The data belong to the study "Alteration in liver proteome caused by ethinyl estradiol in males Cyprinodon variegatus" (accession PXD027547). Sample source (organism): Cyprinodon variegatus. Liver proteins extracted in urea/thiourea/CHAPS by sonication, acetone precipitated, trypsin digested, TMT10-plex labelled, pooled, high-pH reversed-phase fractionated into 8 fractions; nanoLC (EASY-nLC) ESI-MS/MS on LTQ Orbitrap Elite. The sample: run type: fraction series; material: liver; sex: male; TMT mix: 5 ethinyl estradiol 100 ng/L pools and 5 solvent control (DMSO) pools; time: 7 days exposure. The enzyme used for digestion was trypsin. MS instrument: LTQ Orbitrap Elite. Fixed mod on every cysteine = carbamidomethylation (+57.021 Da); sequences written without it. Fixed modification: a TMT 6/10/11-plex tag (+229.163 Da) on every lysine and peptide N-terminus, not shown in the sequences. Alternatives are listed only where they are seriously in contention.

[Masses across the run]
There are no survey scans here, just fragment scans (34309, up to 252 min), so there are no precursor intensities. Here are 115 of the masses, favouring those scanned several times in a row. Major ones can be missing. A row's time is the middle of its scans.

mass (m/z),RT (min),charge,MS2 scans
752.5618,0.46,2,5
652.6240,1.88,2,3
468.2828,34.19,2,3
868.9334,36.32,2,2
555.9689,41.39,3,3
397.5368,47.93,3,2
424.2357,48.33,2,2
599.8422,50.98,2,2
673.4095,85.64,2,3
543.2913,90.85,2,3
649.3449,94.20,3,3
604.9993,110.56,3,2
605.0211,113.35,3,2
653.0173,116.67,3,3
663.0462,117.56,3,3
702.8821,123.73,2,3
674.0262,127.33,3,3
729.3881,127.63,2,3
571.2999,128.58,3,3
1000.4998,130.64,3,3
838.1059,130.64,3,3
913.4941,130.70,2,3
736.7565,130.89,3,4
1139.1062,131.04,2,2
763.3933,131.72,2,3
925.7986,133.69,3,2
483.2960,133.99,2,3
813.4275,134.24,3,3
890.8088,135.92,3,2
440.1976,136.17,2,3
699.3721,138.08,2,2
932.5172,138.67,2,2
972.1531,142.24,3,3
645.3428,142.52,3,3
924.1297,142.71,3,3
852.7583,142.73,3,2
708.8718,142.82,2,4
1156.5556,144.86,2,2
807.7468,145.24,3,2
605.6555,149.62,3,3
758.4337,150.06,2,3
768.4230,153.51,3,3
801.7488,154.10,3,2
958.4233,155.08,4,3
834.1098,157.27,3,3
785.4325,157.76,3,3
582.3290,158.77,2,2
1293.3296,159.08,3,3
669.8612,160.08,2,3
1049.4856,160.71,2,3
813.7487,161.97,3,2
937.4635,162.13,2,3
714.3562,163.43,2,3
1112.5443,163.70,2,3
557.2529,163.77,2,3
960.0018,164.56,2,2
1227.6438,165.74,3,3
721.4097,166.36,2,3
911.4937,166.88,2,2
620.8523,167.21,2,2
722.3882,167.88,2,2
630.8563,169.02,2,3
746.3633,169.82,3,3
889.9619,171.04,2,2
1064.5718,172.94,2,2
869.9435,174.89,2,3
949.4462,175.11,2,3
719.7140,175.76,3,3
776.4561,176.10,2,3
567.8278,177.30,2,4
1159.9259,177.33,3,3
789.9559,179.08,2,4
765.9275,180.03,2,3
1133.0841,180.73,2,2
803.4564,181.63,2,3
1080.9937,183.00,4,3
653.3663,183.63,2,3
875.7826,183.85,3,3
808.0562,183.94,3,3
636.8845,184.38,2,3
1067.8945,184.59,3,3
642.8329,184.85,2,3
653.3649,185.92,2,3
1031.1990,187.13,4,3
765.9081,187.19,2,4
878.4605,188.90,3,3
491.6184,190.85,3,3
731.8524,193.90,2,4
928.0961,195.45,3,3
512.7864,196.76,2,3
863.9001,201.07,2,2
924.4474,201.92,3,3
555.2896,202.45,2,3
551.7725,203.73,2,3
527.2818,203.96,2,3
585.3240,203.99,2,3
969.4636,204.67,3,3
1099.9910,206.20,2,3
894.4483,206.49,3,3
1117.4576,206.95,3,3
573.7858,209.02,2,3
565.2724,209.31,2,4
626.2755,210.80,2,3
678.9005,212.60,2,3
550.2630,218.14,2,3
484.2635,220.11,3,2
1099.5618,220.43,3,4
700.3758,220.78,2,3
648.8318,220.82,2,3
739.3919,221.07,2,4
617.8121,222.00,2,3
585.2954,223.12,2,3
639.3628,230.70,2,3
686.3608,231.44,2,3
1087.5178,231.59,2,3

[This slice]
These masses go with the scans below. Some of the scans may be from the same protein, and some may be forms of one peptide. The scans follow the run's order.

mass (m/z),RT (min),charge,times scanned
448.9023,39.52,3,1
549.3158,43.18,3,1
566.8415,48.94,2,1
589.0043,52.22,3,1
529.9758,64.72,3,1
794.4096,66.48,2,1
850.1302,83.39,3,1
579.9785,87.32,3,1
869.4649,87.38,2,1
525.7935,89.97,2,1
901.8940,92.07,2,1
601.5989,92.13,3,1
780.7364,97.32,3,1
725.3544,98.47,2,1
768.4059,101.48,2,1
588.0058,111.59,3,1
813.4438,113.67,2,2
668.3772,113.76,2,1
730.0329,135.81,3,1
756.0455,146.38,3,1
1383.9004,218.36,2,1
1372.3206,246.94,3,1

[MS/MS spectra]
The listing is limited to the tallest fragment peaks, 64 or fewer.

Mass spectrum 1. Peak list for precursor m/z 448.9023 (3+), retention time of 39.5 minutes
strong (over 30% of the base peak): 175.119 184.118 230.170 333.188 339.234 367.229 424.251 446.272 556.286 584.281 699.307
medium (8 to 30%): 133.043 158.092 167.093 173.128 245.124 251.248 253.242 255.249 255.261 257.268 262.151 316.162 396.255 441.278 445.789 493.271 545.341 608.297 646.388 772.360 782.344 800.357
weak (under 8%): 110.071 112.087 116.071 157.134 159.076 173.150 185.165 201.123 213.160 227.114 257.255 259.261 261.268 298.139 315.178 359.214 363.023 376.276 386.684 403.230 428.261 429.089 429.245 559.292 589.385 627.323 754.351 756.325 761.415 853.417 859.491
Suggested sequence: HGCDTVIASR 99%
From: Peroxisomal 2,4-dienoyl-CoA reductase [(3E)-enoyl-CoA-producing] (A0A3Q2DM43)
Assignments: imm(H) = 110.071 | imm(R-NH3) = 112.087 | imm(C(cam)) = 133.043 | y1-NH3+ = 158.092 | internal AS = 159.076 | internal TV-CO = 173.128 | y1+ = 175.119 | b1++ = 184.118 | internal VI-CO = 185.165 | internal TV = 201.123 | internal VI = 213.160 | intact tag = 230.170 | y2-NH3+ = 245.124 | y2+ = 262.151 | y3-H2O+ = 315.178 | y3-NH3+ = 316.162 | y3+ = 333.188 | a1+ = 339.234 | b1+ = 367.229 | a2+ = 396.255 | b2+ = 424.251 | y4-H2O+ = 428.261 | y4-NH3+ = 429.245 | y4+ = 446.272 | y5+ = 545.341 | a3+ = 556.286 | b3+ = 584.281 | y6+ = 646.388 | b4+ = 699.307 | y7+ = 761.415 | a5+ = 772.360 | b5-H2O+ = 782.344 | b5+ = 800.357

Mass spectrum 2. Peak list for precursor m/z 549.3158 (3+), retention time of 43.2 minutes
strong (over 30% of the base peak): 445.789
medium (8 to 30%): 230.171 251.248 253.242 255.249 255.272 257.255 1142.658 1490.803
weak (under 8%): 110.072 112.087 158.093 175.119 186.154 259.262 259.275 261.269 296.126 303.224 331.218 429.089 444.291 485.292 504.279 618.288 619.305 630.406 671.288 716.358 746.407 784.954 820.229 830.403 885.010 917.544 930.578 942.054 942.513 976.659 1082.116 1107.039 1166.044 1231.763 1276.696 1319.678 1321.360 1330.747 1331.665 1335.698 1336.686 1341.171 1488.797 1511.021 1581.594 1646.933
Suggested sequence: TQKNPDTVER 90%
From: Protein S100 (A0A3Q2DKC3)
Assignments: imm(R-NH3) = 112.087 | y1-NH3+ = 158.093 | y1+ = 175.119 | intact tag = 230.171 | a1+ = 303.224 | b1+ = 331.218 | y4+ = 504.279 | y5+ = 619.305 | y6+ = 716.358 | y7+ = 830.403 | b4+ = 930.578 | b6+ = 1142.658

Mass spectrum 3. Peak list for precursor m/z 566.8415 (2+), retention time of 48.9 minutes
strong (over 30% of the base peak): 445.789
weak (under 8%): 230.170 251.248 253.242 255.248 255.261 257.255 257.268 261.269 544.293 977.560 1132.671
Suggested sequence: GGEAVNK 60% or something unlisted 40%
From: Bifunctional coenzyme A synthase (A0A3Q2DHN4), if the peptide is right
Assignments: intact tag = 230.170 | b4+ = 544.293 | precursor+ = 1132.671

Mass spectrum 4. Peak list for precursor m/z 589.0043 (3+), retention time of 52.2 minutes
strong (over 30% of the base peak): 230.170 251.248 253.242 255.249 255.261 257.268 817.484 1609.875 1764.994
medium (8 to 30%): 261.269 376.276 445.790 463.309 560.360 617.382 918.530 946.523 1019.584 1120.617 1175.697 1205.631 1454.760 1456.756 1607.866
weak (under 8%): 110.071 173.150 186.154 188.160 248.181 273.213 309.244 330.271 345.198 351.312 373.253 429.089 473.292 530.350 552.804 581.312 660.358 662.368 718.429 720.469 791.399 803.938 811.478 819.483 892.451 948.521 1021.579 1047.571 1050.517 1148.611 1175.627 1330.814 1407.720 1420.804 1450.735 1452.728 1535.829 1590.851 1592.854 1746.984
Suggested sequence: DKDETTGPSK 99%
From: Scinderin like b (A0A3Q2DR80)
Assignments: intact tag = 230.170 | b1+ = 345.198 | y1+ = 376.276 | y2+ = 463.309 | y3+ = 560.360 | y4+ = 617.382 | y5+ = 718.429 | b3+ = 817.484 | y6+ = 819.483 | a4+ = 918.530 | b4+ = 946.523 | y7+ = 948.521 | a5+ = 1019.584 | b5+ = 1047.571 | a6+ = 1120.617 | b6+ = 1148.611 | b7+ = 1205.631 | y9+ = 1420.804 | precursor+ = 1764.994

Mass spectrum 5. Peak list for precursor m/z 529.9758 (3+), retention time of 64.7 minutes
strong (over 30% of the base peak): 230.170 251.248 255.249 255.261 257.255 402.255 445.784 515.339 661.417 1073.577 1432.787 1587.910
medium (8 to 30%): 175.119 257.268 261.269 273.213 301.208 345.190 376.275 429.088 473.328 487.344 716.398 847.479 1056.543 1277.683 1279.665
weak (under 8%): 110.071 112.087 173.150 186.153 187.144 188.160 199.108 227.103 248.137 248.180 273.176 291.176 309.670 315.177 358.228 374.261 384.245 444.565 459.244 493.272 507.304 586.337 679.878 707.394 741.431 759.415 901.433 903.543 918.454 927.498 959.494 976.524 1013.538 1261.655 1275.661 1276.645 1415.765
Suggested sequence: ATLPEADKER 99%
From: Actinin, alpha 1 (A0A3Q2EBU3)
Assignments: imm(R-NH3) = 112.087 | y1+ = 175.119 | intact tag = 230.170 | a1+ = 273.213 | b1+ = 301.208 | a2+ = 374.261 | b2-H2O+ = 384.245 | b2+ = 402.255 | a3+ = 487.344 | b3+ = 515.339 | y3+ = 661.417 | b9++ = 707.394 | b5+ = 741.431 | y4-NH3+ = 759.415 | y5+ = 847.479 | b7+ = 927.498 | y6-NH3+ = 959.494 | y6+ = 976.524 | y7-NH3+ = 1056.543 | y7+ = 1073.577 | precursor+ = 1587.910

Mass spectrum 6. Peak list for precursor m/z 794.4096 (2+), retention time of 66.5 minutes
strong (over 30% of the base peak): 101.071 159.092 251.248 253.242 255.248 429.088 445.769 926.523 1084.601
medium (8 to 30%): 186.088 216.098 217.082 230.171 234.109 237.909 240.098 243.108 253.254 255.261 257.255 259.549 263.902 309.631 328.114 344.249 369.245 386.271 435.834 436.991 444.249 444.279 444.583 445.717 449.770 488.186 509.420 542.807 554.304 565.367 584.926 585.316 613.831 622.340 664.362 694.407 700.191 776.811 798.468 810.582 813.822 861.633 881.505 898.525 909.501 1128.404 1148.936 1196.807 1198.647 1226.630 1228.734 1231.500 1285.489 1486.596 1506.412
Suggested sequence: RPVESQWGGQQS 99%
From: Signal transducer and activator of transcription (A0A3Q2EKZ4)
Assignments: imm(Q) = 101.071 | imm(W) = 159.092 | y2-H2O+ = 216.098 | y2-NH3+ = 217.082 | intact tag = 230.171 | y2+ = 234.109 | internal GGQ = 243.108 | b1+ = 386.271 | b3-NH3+ = 565.367 | b8++ = 585.316 | b9++ = 613.831 | b4-NH3+ = 694.407 | b5+ = 798.468 | a6+ = 898.525 | b6-NH3+ = 909.501 | b6+ = 926.523

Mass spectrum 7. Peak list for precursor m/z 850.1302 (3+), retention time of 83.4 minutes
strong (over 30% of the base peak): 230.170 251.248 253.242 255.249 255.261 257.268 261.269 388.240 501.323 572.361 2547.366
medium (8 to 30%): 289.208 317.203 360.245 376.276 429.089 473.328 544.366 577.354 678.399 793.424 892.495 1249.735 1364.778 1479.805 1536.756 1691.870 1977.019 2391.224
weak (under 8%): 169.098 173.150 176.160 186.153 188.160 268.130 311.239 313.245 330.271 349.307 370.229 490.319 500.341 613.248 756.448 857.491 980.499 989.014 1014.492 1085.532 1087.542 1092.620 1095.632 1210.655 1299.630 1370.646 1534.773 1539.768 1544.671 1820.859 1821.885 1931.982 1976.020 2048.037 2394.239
Suggested sequence: SAIAPSTPDDDKVDTSNK 99%
From: Scinderin like b (A0A3Q2DR80)
Assignments: intact tag = 230.170 | a1+ = 289.208 | b1+ = 317.203 | a2+ = 360.245 | b2-H2O+ = 370.229 | y1+ = 376.276 | b2+ = 388.240 | a3+ = 473.328 | y2+ = 490.319 | b3+ = 501.323 | a4+ = 544.366 | b4+ = 572.361 | y3+ = 577.354 | internal PSTPDD = 613.248 | y4+ = 678.399 | b6+ = 756.448 | y5+ = 793.424 | b7+ = 857.491 | y6+ = 892.495 | y14-NH3++ = 980.499 | y14++ = 989.014 | b11+ = 1299.630 | y8+ = 1364.778 | y9+ = 1479.805 | y14+ = 1977.019

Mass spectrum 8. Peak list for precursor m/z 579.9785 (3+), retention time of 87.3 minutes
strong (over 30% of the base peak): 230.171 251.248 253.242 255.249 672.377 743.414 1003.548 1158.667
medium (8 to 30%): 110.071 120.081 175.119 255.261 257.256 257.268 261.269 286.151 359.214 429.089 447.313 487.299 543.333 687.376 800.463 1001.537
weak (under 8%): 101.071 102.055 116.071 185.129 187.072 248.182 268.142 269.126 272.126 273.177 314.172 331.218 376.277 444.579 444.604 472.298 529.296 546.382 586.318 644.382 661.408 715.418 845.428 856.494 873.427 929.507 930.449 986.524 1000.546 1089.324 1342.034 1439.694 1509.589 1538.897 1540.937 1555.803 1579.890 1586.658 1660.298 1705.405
Suggested sequence: GGAGGGTGEGFDVAK 90%
From: Developmentally-regulated GTP-binding protein 1 (A0A3Q2CJ66)
Assignments: imm(E) = 102.055 | imm(F) = 120.081 | intact tag = 230.171 | y1+ = 376.277 | y2+ = 447.313 | b5+ = 529.296 | y3+ = 546.382 | b6+ = 586.318 | y4-NH3+ = 644.382 | y4+ = 661.408 | a9+ = 845.428 | b9+ = 873.427 | b10+ = 930.449

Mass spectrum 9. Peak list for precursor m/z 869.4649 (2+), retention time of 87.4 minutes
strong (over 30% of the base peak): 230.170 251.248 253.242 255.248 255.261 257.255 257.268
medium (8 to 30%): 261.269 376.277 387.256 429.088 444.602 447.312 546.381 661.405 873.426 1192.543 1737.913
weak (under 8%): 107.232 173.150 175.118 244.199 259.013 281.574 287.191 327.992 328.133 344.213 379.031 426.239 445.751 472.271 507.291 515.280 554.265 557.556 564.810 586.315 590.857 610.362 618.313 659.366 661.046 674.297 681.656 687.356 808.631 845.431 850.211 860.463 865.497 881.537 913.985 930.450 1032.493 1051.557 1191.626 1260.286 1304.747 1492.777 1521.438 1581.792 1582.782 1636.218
Same neutral mass as scan 8, in a different charge state and at about the same time. Recurring here: that scan's b6+, b9+, b10+, y1+, y2+, y3+ and y4+.
Suggested sequence: GGAGGGTGEGFDVAK 99%
From: Developmentally-regulated GTP-binding protein 1 (A0A3Q2CJ66)
Assignments: intact tag = 230.170 | b1+ = 287.191 | b2+ = 344.213 | y1+ = 376.277 | a3+ = 387.256 | y2+ = 447.312 | b4+ = 472.271 | y3+ = 546.381 | b6+ = 586.315 | a7+ = 659.366 | y4+ = 661.405 | b7+ = 687.356 | a9+ = 845.431 | precursor-H2O++ = 860.463 | y6+ = 865.497 | b9+ = 873.426 | b10+ = 930.450 | y8+ = 1051.557 | y10-H2O+ = 1191.626 | b12+ = 1192.543 | precursor+ = 1737.913

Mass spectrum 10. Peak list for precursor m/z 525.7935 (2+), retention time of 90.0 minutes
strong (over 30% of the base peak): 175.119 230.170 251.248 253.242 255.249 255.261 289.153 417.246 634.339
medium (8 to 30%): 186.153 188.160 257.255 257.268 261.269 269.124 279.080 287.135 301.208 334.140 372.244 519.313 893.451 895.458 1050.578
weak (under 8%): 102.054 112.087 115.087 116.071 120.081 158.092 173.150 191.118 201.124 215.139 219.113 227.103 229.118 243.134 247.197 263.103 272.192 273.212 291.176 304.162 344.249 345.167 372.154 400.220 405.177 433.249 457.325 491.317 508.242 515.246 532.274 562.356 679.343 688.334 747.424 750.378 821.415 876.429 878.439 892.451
Suggested sequence: AAFDLER 99%
From: UDP-glucose 4-epimerase (A0A3Q2FNY4)
Assignments: imm(E) = 102.054 | imm(R-NH3) = 112.087 | imm(F) = 120.081 | y1-NH3+ = 158.092 | y1+ = 175.119 | intact tag = 230.170 | a1+ = 273.212 | y2-NH3+ = 287.135 | b1+ = 301.208 | y2+ = 304.162 | internal AFD = 334.140 | a2+ = 344.249 | b2+ = 372.244 | y3-NH3+ = 400.220 | y3+ = 417.246 | a3+ = 491.317 | y4-NH3+ = 515.246 | b3+ = 519.313 | y4+ = 532.274 | b4+ = 634.339 | y5+ = 679.343 | b5+ = 747.424 | y6+ = 750.378 | precursor+ = 1050.578

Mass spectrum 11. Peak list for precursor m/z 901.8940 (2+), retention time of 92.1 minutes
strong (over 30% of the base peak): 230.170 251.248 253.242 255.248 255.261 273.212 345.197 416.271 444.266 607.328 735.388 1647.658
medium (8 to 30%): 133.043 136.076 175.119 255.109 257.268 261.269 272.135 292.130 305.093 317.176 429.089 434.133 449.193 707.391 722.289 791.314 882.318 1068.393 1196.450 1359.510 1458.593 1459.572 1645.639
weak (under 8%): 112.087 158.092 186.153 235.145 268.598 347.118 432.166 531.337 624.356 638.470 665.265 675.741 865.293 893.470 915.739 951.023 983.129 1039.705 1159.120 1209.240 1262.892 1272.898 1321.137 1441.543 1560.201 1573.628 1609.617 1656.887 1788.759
Suggested sequence: DVYQWCGSECNR 99%
From: Scinderin like b (A0A3Q2DR80)
Assignments: imm(R-NH3) = 112.087 | imm(C(cam)) = 133.043 | imm(Y) = 136.076 | y1-NH3+ = 158.092 | y1+ = 175.119 | intact tag = 230.170 | y2-NH3+ = 272.135 | internal CGS = 305.093 | b1+ = 345.197 | a2+ = 416.271 | y3-NH3+ = 432.166 | internal CGSE = 434.133 | b2+ = 444.266 | y3+ = 449.193 | b3+ = 607.328 | y5+ = 665.265 | a4+ = 707.391 | y6+ = 722.289 | b4+ = 735.388 | y7-NH3+ = 865.293 | y7+ = 882.318 | y8+ = 1068.393 | y9+ = 1196.450 | y10+ = 1359.510 | y11+ = 1458.593

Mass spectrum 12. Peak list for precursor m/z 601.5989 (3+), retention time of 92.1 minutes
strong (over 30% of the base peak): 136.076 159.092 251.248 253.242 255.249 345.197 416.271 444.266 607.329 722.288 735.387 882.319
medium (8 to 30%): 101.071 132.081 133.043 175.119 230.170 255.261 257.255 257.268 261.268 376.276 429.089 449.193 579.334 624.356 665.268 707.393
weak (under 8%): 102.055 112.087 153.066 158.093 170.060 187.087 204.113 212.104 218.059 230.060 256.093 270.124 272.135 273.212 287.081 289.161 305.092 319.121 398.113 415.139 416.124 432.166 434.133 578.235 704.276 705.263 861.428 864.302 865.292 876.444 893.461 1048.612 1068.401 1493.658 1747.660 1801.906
The same neutral mass as scan 11, at another charge and at about the same time. Recurring here: that scan's b3+, b4+, y1+, y3+, y5+, y6+, y7+ and y8+.
Suggested sequence: DVYQWCGSECNR 99%
From: Scinderin like b (A0A3Q2DR80)
Assignments: imm(Q) = 101.071 | imm(E) = 102.055 | imm(R-NH3) = 112.087 | imm(C(cam)) = 133.043 | imm(Y) = 136.076 | y1-NH3+ = 158.093 | imm(W) = 159.092 | y1+ = 175.119 | internal CG = 218.059 | intact tag = 230.170 | y2-NH3+ = 272.135 | internal CGS-H2O = 287.081 | y2+ = 289.161 | internal CGS = 305.092 | b1+ = 345.197 | a2+ = 416.271 | y3-NH3+ = 432.166 | internal CGSE = 434.133 | b2+ = 444.266 | y3+ = 449.193 | y4+ = 578.235 | a3+ = 579.334 | b3+ = 607.329 | y5+ = 665.268 | y6-H2O+ = 704.276 | y6-NH3+ = 705.263 | a4+ = 707.393 | y6+ = 722.288 | b4+ = 735.387 | y7-H2O+ = 864.302 | y7-NH3+ = 865.292 | y7+ = 882.319 | y8+ = 1068.401

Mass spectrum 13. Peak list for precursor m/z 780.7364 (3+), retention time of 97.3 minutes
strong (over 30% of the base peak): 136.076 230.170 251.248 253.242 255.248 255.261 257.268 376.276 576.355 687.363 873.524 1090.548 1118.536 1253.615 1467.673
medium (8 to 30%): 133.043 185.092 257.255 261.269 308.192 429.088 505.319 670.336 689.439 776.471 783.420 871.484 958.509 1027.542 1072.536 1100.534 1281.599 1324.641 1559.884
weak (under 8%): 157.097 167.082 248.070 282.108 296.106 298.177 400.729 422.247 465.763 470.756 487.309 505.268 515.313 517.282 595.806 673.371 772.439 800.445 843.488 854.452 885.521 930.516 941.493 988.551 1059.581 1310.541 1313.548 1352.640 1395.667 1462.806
Suggested sequence: REGDIASCYADPSLAEK 99%
From: UDP-glucose 4-epimerase (A0A3Q2FNY4)
Assignments: imm(C(cam)) = 133.043 | imm(Y) = 136.076 | internal PS-CO = 157.097 | internal PS-H2O = 167.082 | internal PS = 185.092 | intact tag = 230.170 | internal SC = 248.070 | internal PSL = 298.177 | y1+ = 376.276 | b5++ = 400.729 | b7-H2O++ = 470.756 | y2-H2O+ = 487.309 | y2+ = 505.319 | b2+ = 515.313 | y3+ = 576.355 | b4-NH3+ = 670.336 | b4+ = 687.363 | y4+ = 689.439 | y5+ = 776.471 | b5-NH3+ = 783.420 | b5+ = 800.445 | a6+ = 843.488 | b6-NH3+ = 854.452 | b6+ = 871.484 | y6+ = 873.524 | a7+ = 930.516 | b7-NH3+ = 941.493 | b7+ = 958.509 | y7+ = 988.551 | y8+ = 1059.581 | a8+ = 1090.548 | b8-H2O+ = 1100.534 | b8+ = 1118.536 | a9+ = 1253.615 | b9+ = 1281.599 | b10+ = 1352.640 | b11+ = 1467.673

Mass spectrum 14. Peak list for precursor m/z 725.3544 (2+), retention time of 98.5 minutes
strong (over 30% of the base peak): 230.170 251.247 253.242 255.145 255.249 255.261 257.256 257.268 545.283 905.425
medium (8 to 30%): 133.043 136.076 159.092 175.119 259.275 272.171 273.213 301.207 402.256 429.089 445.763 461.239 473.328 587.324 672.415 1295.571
Suggested sequence: ACLSEDWSPR 95%
From: Protein canopy homolog 3 (A0A3Q2CES6)
Assignments: imm(C(cam)) = 133.043 | imm(W) = 159.092 | y1+ = 175.119 | intact tag = 230.170 | y2-NH3+ = 255.145 | y2+ = 272.171 | a1+ = 273.213 | b1+ = 301.207 | b2+ = 461.239 | y4+ = 545.283 | b6+ = 905.425

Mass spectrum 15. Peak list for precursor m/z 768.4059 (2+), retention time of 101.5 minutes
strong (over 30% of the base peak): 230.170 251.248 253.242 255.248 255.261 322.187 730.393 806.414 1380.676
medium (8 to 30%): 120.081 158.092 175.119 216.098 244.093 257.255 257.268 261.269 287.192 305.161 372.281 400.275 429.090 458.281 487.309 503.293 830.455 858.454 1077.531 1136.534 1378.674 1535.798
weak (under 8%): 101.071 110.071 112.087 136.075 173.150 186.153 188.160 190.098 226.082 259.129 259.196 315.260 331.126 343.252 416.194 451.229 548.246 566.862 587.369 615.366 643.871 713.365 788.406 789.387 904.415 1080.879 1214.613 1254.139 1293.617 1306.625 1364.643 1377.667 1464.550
Suggested sequence: GISQDQLNEFR 99%
From: Actinin, alpha 1 (A0A3Q2EBU3)
Assignments: imm(Q) = 101.071 | imm(R-NH3) = 112.087 | imm(F) = 120.081 | y1-NH3+ = 158.092 | y1+ = 175.119 | intact tag = 230.170 | a1+ = 259.196 | b1+ = 287.192 | y2-NH3+ = 305.161 | y2+ = 322.187 | internal SQD = 331.126 | a2+ = 372.281 | b2+ = 400.275 | y3+ = 451.229 | b3+ = 487.309 | y4-NH3+ = 548.246 | a4+ = 587.369 | b4+ = 615.366 | b5-NH3+ = 713.365 | b5+ = 730.393 | y6-H2O+ = 788.406 | y6-NH3+ = 789.387 | y6+ = 806.414 | a6+ = 830.455 | b6+ = 858.454 | y7-NH3+ = 904.415 | y9+ = 1136.534 | b9+ = 1214.613 | precursor+ = 1535.798

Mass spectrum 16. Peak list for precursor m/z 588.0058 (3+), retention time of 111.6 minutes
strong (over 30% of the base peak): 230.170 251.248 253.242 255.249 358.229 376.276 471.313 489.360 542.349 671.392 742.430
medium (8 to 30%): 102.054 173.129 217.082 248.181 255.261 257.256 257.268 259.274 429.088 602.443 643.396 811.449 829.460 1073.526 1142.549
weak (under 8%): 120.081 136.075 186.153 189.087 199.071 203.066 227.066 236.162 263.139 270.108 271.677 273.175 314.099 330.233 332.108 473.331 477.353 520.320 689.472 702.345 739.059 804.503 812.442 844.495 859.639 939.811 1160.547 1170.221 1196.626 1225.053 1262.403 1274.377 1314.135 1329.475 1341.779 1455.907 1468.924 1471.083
Suggested sequence: none found

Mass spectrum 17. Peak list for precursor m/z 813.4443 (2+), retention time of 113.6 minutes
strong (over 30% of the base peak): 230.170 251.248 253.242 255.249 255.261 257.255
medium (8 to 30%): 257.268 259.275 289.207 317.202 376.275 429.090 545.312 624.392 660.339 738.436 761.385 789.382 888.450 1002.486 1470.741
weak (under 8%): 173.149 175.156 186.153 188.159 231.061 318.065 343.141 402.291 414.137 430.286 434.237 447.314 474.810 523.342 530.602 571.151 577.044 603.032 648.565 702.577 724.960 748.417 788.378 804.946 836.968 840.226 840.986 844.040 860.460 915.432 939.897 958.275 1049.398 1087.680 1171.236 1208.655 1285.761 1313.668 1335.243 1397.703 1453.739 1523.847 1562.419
Suggested sequence: SLDDEVNTFK 99%
From: Septin (A0A3Q2DRZ5)
Assignments: intact tag = 230.170 | a1+ = 289.207 | b1+ = 317.202 | y1+ = 376.275 | a2+ = 402.291 | b2+ = 430.286 | y2+ = 523.342 | b3+ = 545.312 | y3+ = 624.392 | b4+ = 660.339 | y4+ = 738.436 | a5+ = 761.385 | b5+ = 789.382 | a6+ = 860.460 | b6+ = 888.450 | b7+ = 1002.486

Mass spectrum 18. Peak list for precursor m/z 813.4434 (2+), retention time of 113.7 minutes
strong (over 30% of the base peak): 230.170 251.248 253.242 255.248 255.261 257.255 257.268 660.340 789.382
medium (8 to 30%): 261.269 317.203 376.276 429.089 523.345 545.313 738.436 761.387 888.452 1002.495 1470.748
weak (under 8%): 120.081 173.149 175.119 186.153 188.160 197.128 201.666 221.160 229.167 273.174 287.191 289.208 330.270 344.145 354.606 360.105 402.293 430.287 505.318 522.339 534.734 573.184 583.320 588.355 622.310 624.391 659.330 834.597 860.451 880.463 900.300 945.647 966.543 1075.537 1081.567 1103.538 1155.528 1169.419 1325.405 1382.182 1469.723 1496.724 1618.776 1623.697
Same precursor as scan 17 and at about the same time. The peaks in common include that scan's b4+, b5+, b6+, b7+, y1+, y2+, y3+ and y4+.
Suggested sequence: SLDDEVNTFK 99%
From: Septin (A0A3Q2DRZ5)
Assignments: imm(F) = 120.081 | intact tag = 230.170 | a1+ = 289.208 | b1+ = 317.203 | internal LDD = 344.145 | internal DDE = 360.105 | y1+ = 376.276 | a2+ = 402.293 | b2+ = 430.287 | y2+ = 523.345 | b3+ = 545.313 | y3+ = 624.391 | b4+ = 660.340 | y4+ = 738.436 | a5+ = 761.387 | b5+ = 789.382 | a6+ = 860.451 | b6+ = 888.452 | y6+ = 966.543 | b7+ = 1002.495 | y7+ = 1081.567 | b8+ = 1103.538

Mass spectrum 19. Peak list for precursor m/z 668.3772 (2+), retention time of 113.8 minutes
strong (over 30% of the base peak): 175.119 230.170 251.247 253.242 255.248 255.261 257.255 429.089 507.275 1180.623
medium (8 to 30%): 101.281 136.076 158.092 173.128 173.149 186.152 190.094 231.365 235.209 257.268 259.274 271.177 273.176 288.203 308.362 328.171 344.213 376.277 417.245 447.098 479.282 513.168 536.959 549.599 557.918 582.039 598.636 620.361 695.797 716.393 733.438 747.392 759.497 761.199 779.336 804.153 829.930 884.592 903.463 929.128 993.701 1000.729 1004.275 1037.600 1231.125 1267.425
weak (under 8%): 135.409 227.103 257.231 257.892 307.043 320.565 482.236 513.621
Suggested sequence: NYILADELR 99%
From: Actinin, alpha 1 (A0A3Q2EBU3)
Assignments: imm(Y) = 136.076 | y1-NH3+ = 158.092 | y1+ = 175.119 | intact tag = 230.170 | y2-NH3+ = 271.177 | y2+ = 288.203 | b1+ = 344.213 | y3+ = 417.245 | a2+ = 479.282 | b2+ = 507.275 | b3+ = 620.361 | y6+ = 716.393 | b4+ = 733.438

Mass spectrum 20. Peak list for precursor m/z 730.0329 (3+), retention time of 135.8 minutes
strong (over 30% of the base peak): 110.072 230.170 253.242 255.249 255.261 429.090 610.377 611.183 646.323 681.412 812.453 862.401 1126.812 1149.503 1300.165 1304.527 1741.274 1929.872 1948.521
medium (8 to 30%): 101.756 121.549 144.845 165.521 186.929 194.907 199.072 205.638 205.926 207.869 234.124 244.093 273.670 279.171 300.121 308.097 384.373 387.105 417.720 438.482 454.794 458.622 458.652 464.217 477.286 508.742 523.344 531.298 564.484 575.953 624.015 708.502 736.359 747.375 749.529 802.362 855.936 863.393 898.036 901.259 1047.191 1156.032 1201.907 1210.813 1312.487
Suggested sequence: ETADTDTADQVMASFK 99%
From: Actinin, alpha 1 (A0A3Q2EBU3)
Assignments: intact tag = 230.170 | y2+ = 523.344 | b3+ = 531.298 | y3+ = 610.377 | b4+ = 646.323 | y4+ = 681.412 | b5+ = 747.375 | y5+ = 812.453 | b6+ = 862.401 | b9+ = 1149.503

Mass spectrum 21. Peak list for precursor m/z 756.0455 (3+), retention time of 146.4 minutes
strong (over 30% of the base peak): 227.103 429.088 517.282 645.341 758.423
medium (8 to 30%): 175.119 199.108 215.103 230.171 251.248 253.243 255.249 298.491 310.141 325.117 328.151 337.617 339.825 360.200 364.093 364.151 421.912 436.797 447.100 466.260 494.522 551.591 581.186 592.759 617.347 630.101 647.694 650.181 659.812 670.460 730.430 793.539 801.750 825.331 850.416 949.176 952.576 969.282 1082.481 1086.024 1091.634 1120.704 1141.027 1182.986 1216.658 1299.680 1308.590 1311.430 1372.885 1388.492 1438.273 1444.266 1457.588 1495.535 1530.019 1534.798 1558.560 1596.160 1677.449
Suggested sequence: TADQIPETVSFEMIDNAR 75% or something unlisted 25%
From: Family with sequence similarity 162 member A (A0A3Q2DUI5), if the peptide is right
Assignments: y1+ = 175.119 | intact tag = 230.171 | internal PET-H2O = 310.141 | internal PET = 328.151 | y3+ = 360.200 | internal SFE = 364.151 | b3+ = 517.282 | a4+ = 617.347 | b4+ = 645.341 | a5+ = 730.430 | b5+ = 758.423

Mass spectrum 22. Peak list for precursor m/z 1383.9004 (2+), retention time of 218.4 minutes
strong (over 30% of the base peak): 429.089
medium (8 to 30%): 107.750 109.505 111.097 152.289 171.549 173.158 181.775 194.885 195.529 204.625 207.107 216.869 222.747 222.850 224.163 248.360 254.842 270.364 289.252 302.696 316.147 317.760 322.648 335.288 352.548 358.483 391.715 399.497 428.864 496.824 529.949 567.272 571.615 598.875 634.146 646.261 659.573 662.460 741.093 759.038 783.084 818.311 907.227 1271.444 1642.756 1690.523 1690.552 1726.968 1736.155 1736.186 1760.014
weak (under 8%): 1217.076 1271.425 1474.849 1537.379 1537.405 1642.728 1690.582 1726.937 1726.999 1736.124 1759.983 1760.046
Suggested sequence: no reliable match

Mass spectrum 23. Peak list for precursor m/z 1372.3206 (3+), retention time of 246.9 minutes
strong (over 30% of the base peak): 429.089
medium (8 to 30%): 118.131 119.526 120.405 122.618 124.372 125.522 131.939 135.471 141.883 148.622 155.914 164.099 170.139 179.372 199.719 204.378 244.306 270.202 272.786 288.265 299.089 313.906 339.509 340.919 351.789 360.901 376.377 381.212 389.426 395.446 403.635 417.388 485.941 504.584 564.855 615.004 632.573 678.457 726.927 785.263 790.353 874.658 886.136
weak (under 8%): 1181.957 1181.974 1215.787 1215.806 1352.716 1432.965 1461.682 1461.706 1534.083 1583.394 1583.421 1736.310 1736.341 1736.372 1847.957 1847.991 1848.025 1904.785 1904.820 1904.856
Suggested sequence: unidentified

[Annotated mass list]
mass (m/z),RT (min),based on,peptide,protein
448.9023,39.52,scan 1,HGCDTVIASR,"Peroxisomal 2,4-dienoyl-CoA reductase [(3E)-enoyl-CoA-producing] (A0A3Q2DM43)"
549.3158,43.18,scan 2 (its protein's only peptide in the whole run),TQKNPDTVER,Protein S100 (A0A3Q2DKC3) (rests on one peptide)
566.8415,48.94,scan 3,GGEAVNK (uncertain),"Bifunctional coenzyme A synthase (A0A3Q2DHN4), if the peptide is right"
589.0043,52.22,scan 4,DKDETTGPSK,Scinderin like b (A0A3Q2DR80)
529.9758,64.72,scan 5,ATLPEADKER,"Actinin, alpha 1 (A0A3Q2EBU3)"
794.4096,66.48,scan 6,RPVESQWGGQQS,Signal transducer and activator of transcription (A0A3Q2EKZ4)
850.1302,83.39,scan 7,SAIAPSTPDDDKVDTSNK,Scinderin like b (A0A3Q2DR80)
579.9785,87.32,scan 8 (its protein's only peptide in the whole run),GGAGGGTGEGFDVAK,Developmentally-regulated GTP-binding protein 1 (A0A3Q2CJ66) (rests on one peptide)
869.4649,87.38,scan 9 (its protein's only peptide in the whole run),GGAGGGTGEGFDVAK,Developmentally-regulated GTP-binding protein 1 (A0A3Q2CJ66) (rests on one peptide)
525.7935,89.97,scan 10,AAFDLER,UDP-glucose 4-epimerase (A0A3Q2FNY4)
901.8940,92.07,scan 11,DVYQWCGSECNR,Scinderin like b (A0A3Q2DR80)
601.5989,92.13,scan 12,DVYQWCGSECNR,Scinderin like b (A0A3Q2DR80)
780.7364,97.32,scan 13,REGDIASCYADPSLAEK,UDP-glucose 4-epimerase (A0A3Q2FNY4)
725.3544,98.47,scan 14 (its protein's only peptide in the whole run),ACLSEDWSPR,Protein canopy homolog 3 (A0A3Q2CES6) (rests on one peptide)
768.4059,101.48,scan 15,GISQDQLNEFR,"Actinin, alpha 1 (A0A3Q2EBU3)"
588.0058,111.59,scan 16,unassigned,-
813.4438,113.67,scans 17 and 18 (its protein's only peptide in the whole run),SLDDEVNTFK,Septin (A0A3Q2DRZ5) (rests on one peptide)
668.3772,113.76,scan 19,NYILADELR,"Actinin, alpha 1 (A0A3Q2EBU3)"
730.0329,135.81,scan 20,ETADTDTADQVMASFK,"Actinin, alpha 1 (A0A3Q2EBU3)"
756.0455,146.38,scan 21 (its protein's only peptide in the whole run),TADQIPETVSFEMIDNAR (uncertain),"Family with sequence similarity 162 member A (A0A3Q2DUI5), if the peptide is right (rests on one peptide)"
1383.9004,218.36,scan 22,unassigned,-
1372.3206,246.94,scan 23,unassigned,-

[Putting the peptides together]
- Scans 4, 7, 11 and 12: 3 peptides of Scinderin like b (A0A3Q2DR80). These scans cover residues 167-178, 222-239 and 326-335 of its 670 residues.
- Scans 5, 15, 19 and 20: 4 peptides of Actinin, alpha 1 (A0A3Q2EBU3). These scans cover residues 554-563, 740-750, 817-832 and 839-847 of its 890 residues.
- Scans 10 and 13: 2 peptides of UDP-glucose 4-epimerase (A0A3Q2FNY4). These scans cover residues 300-316 and 322-328 of its 350 residues.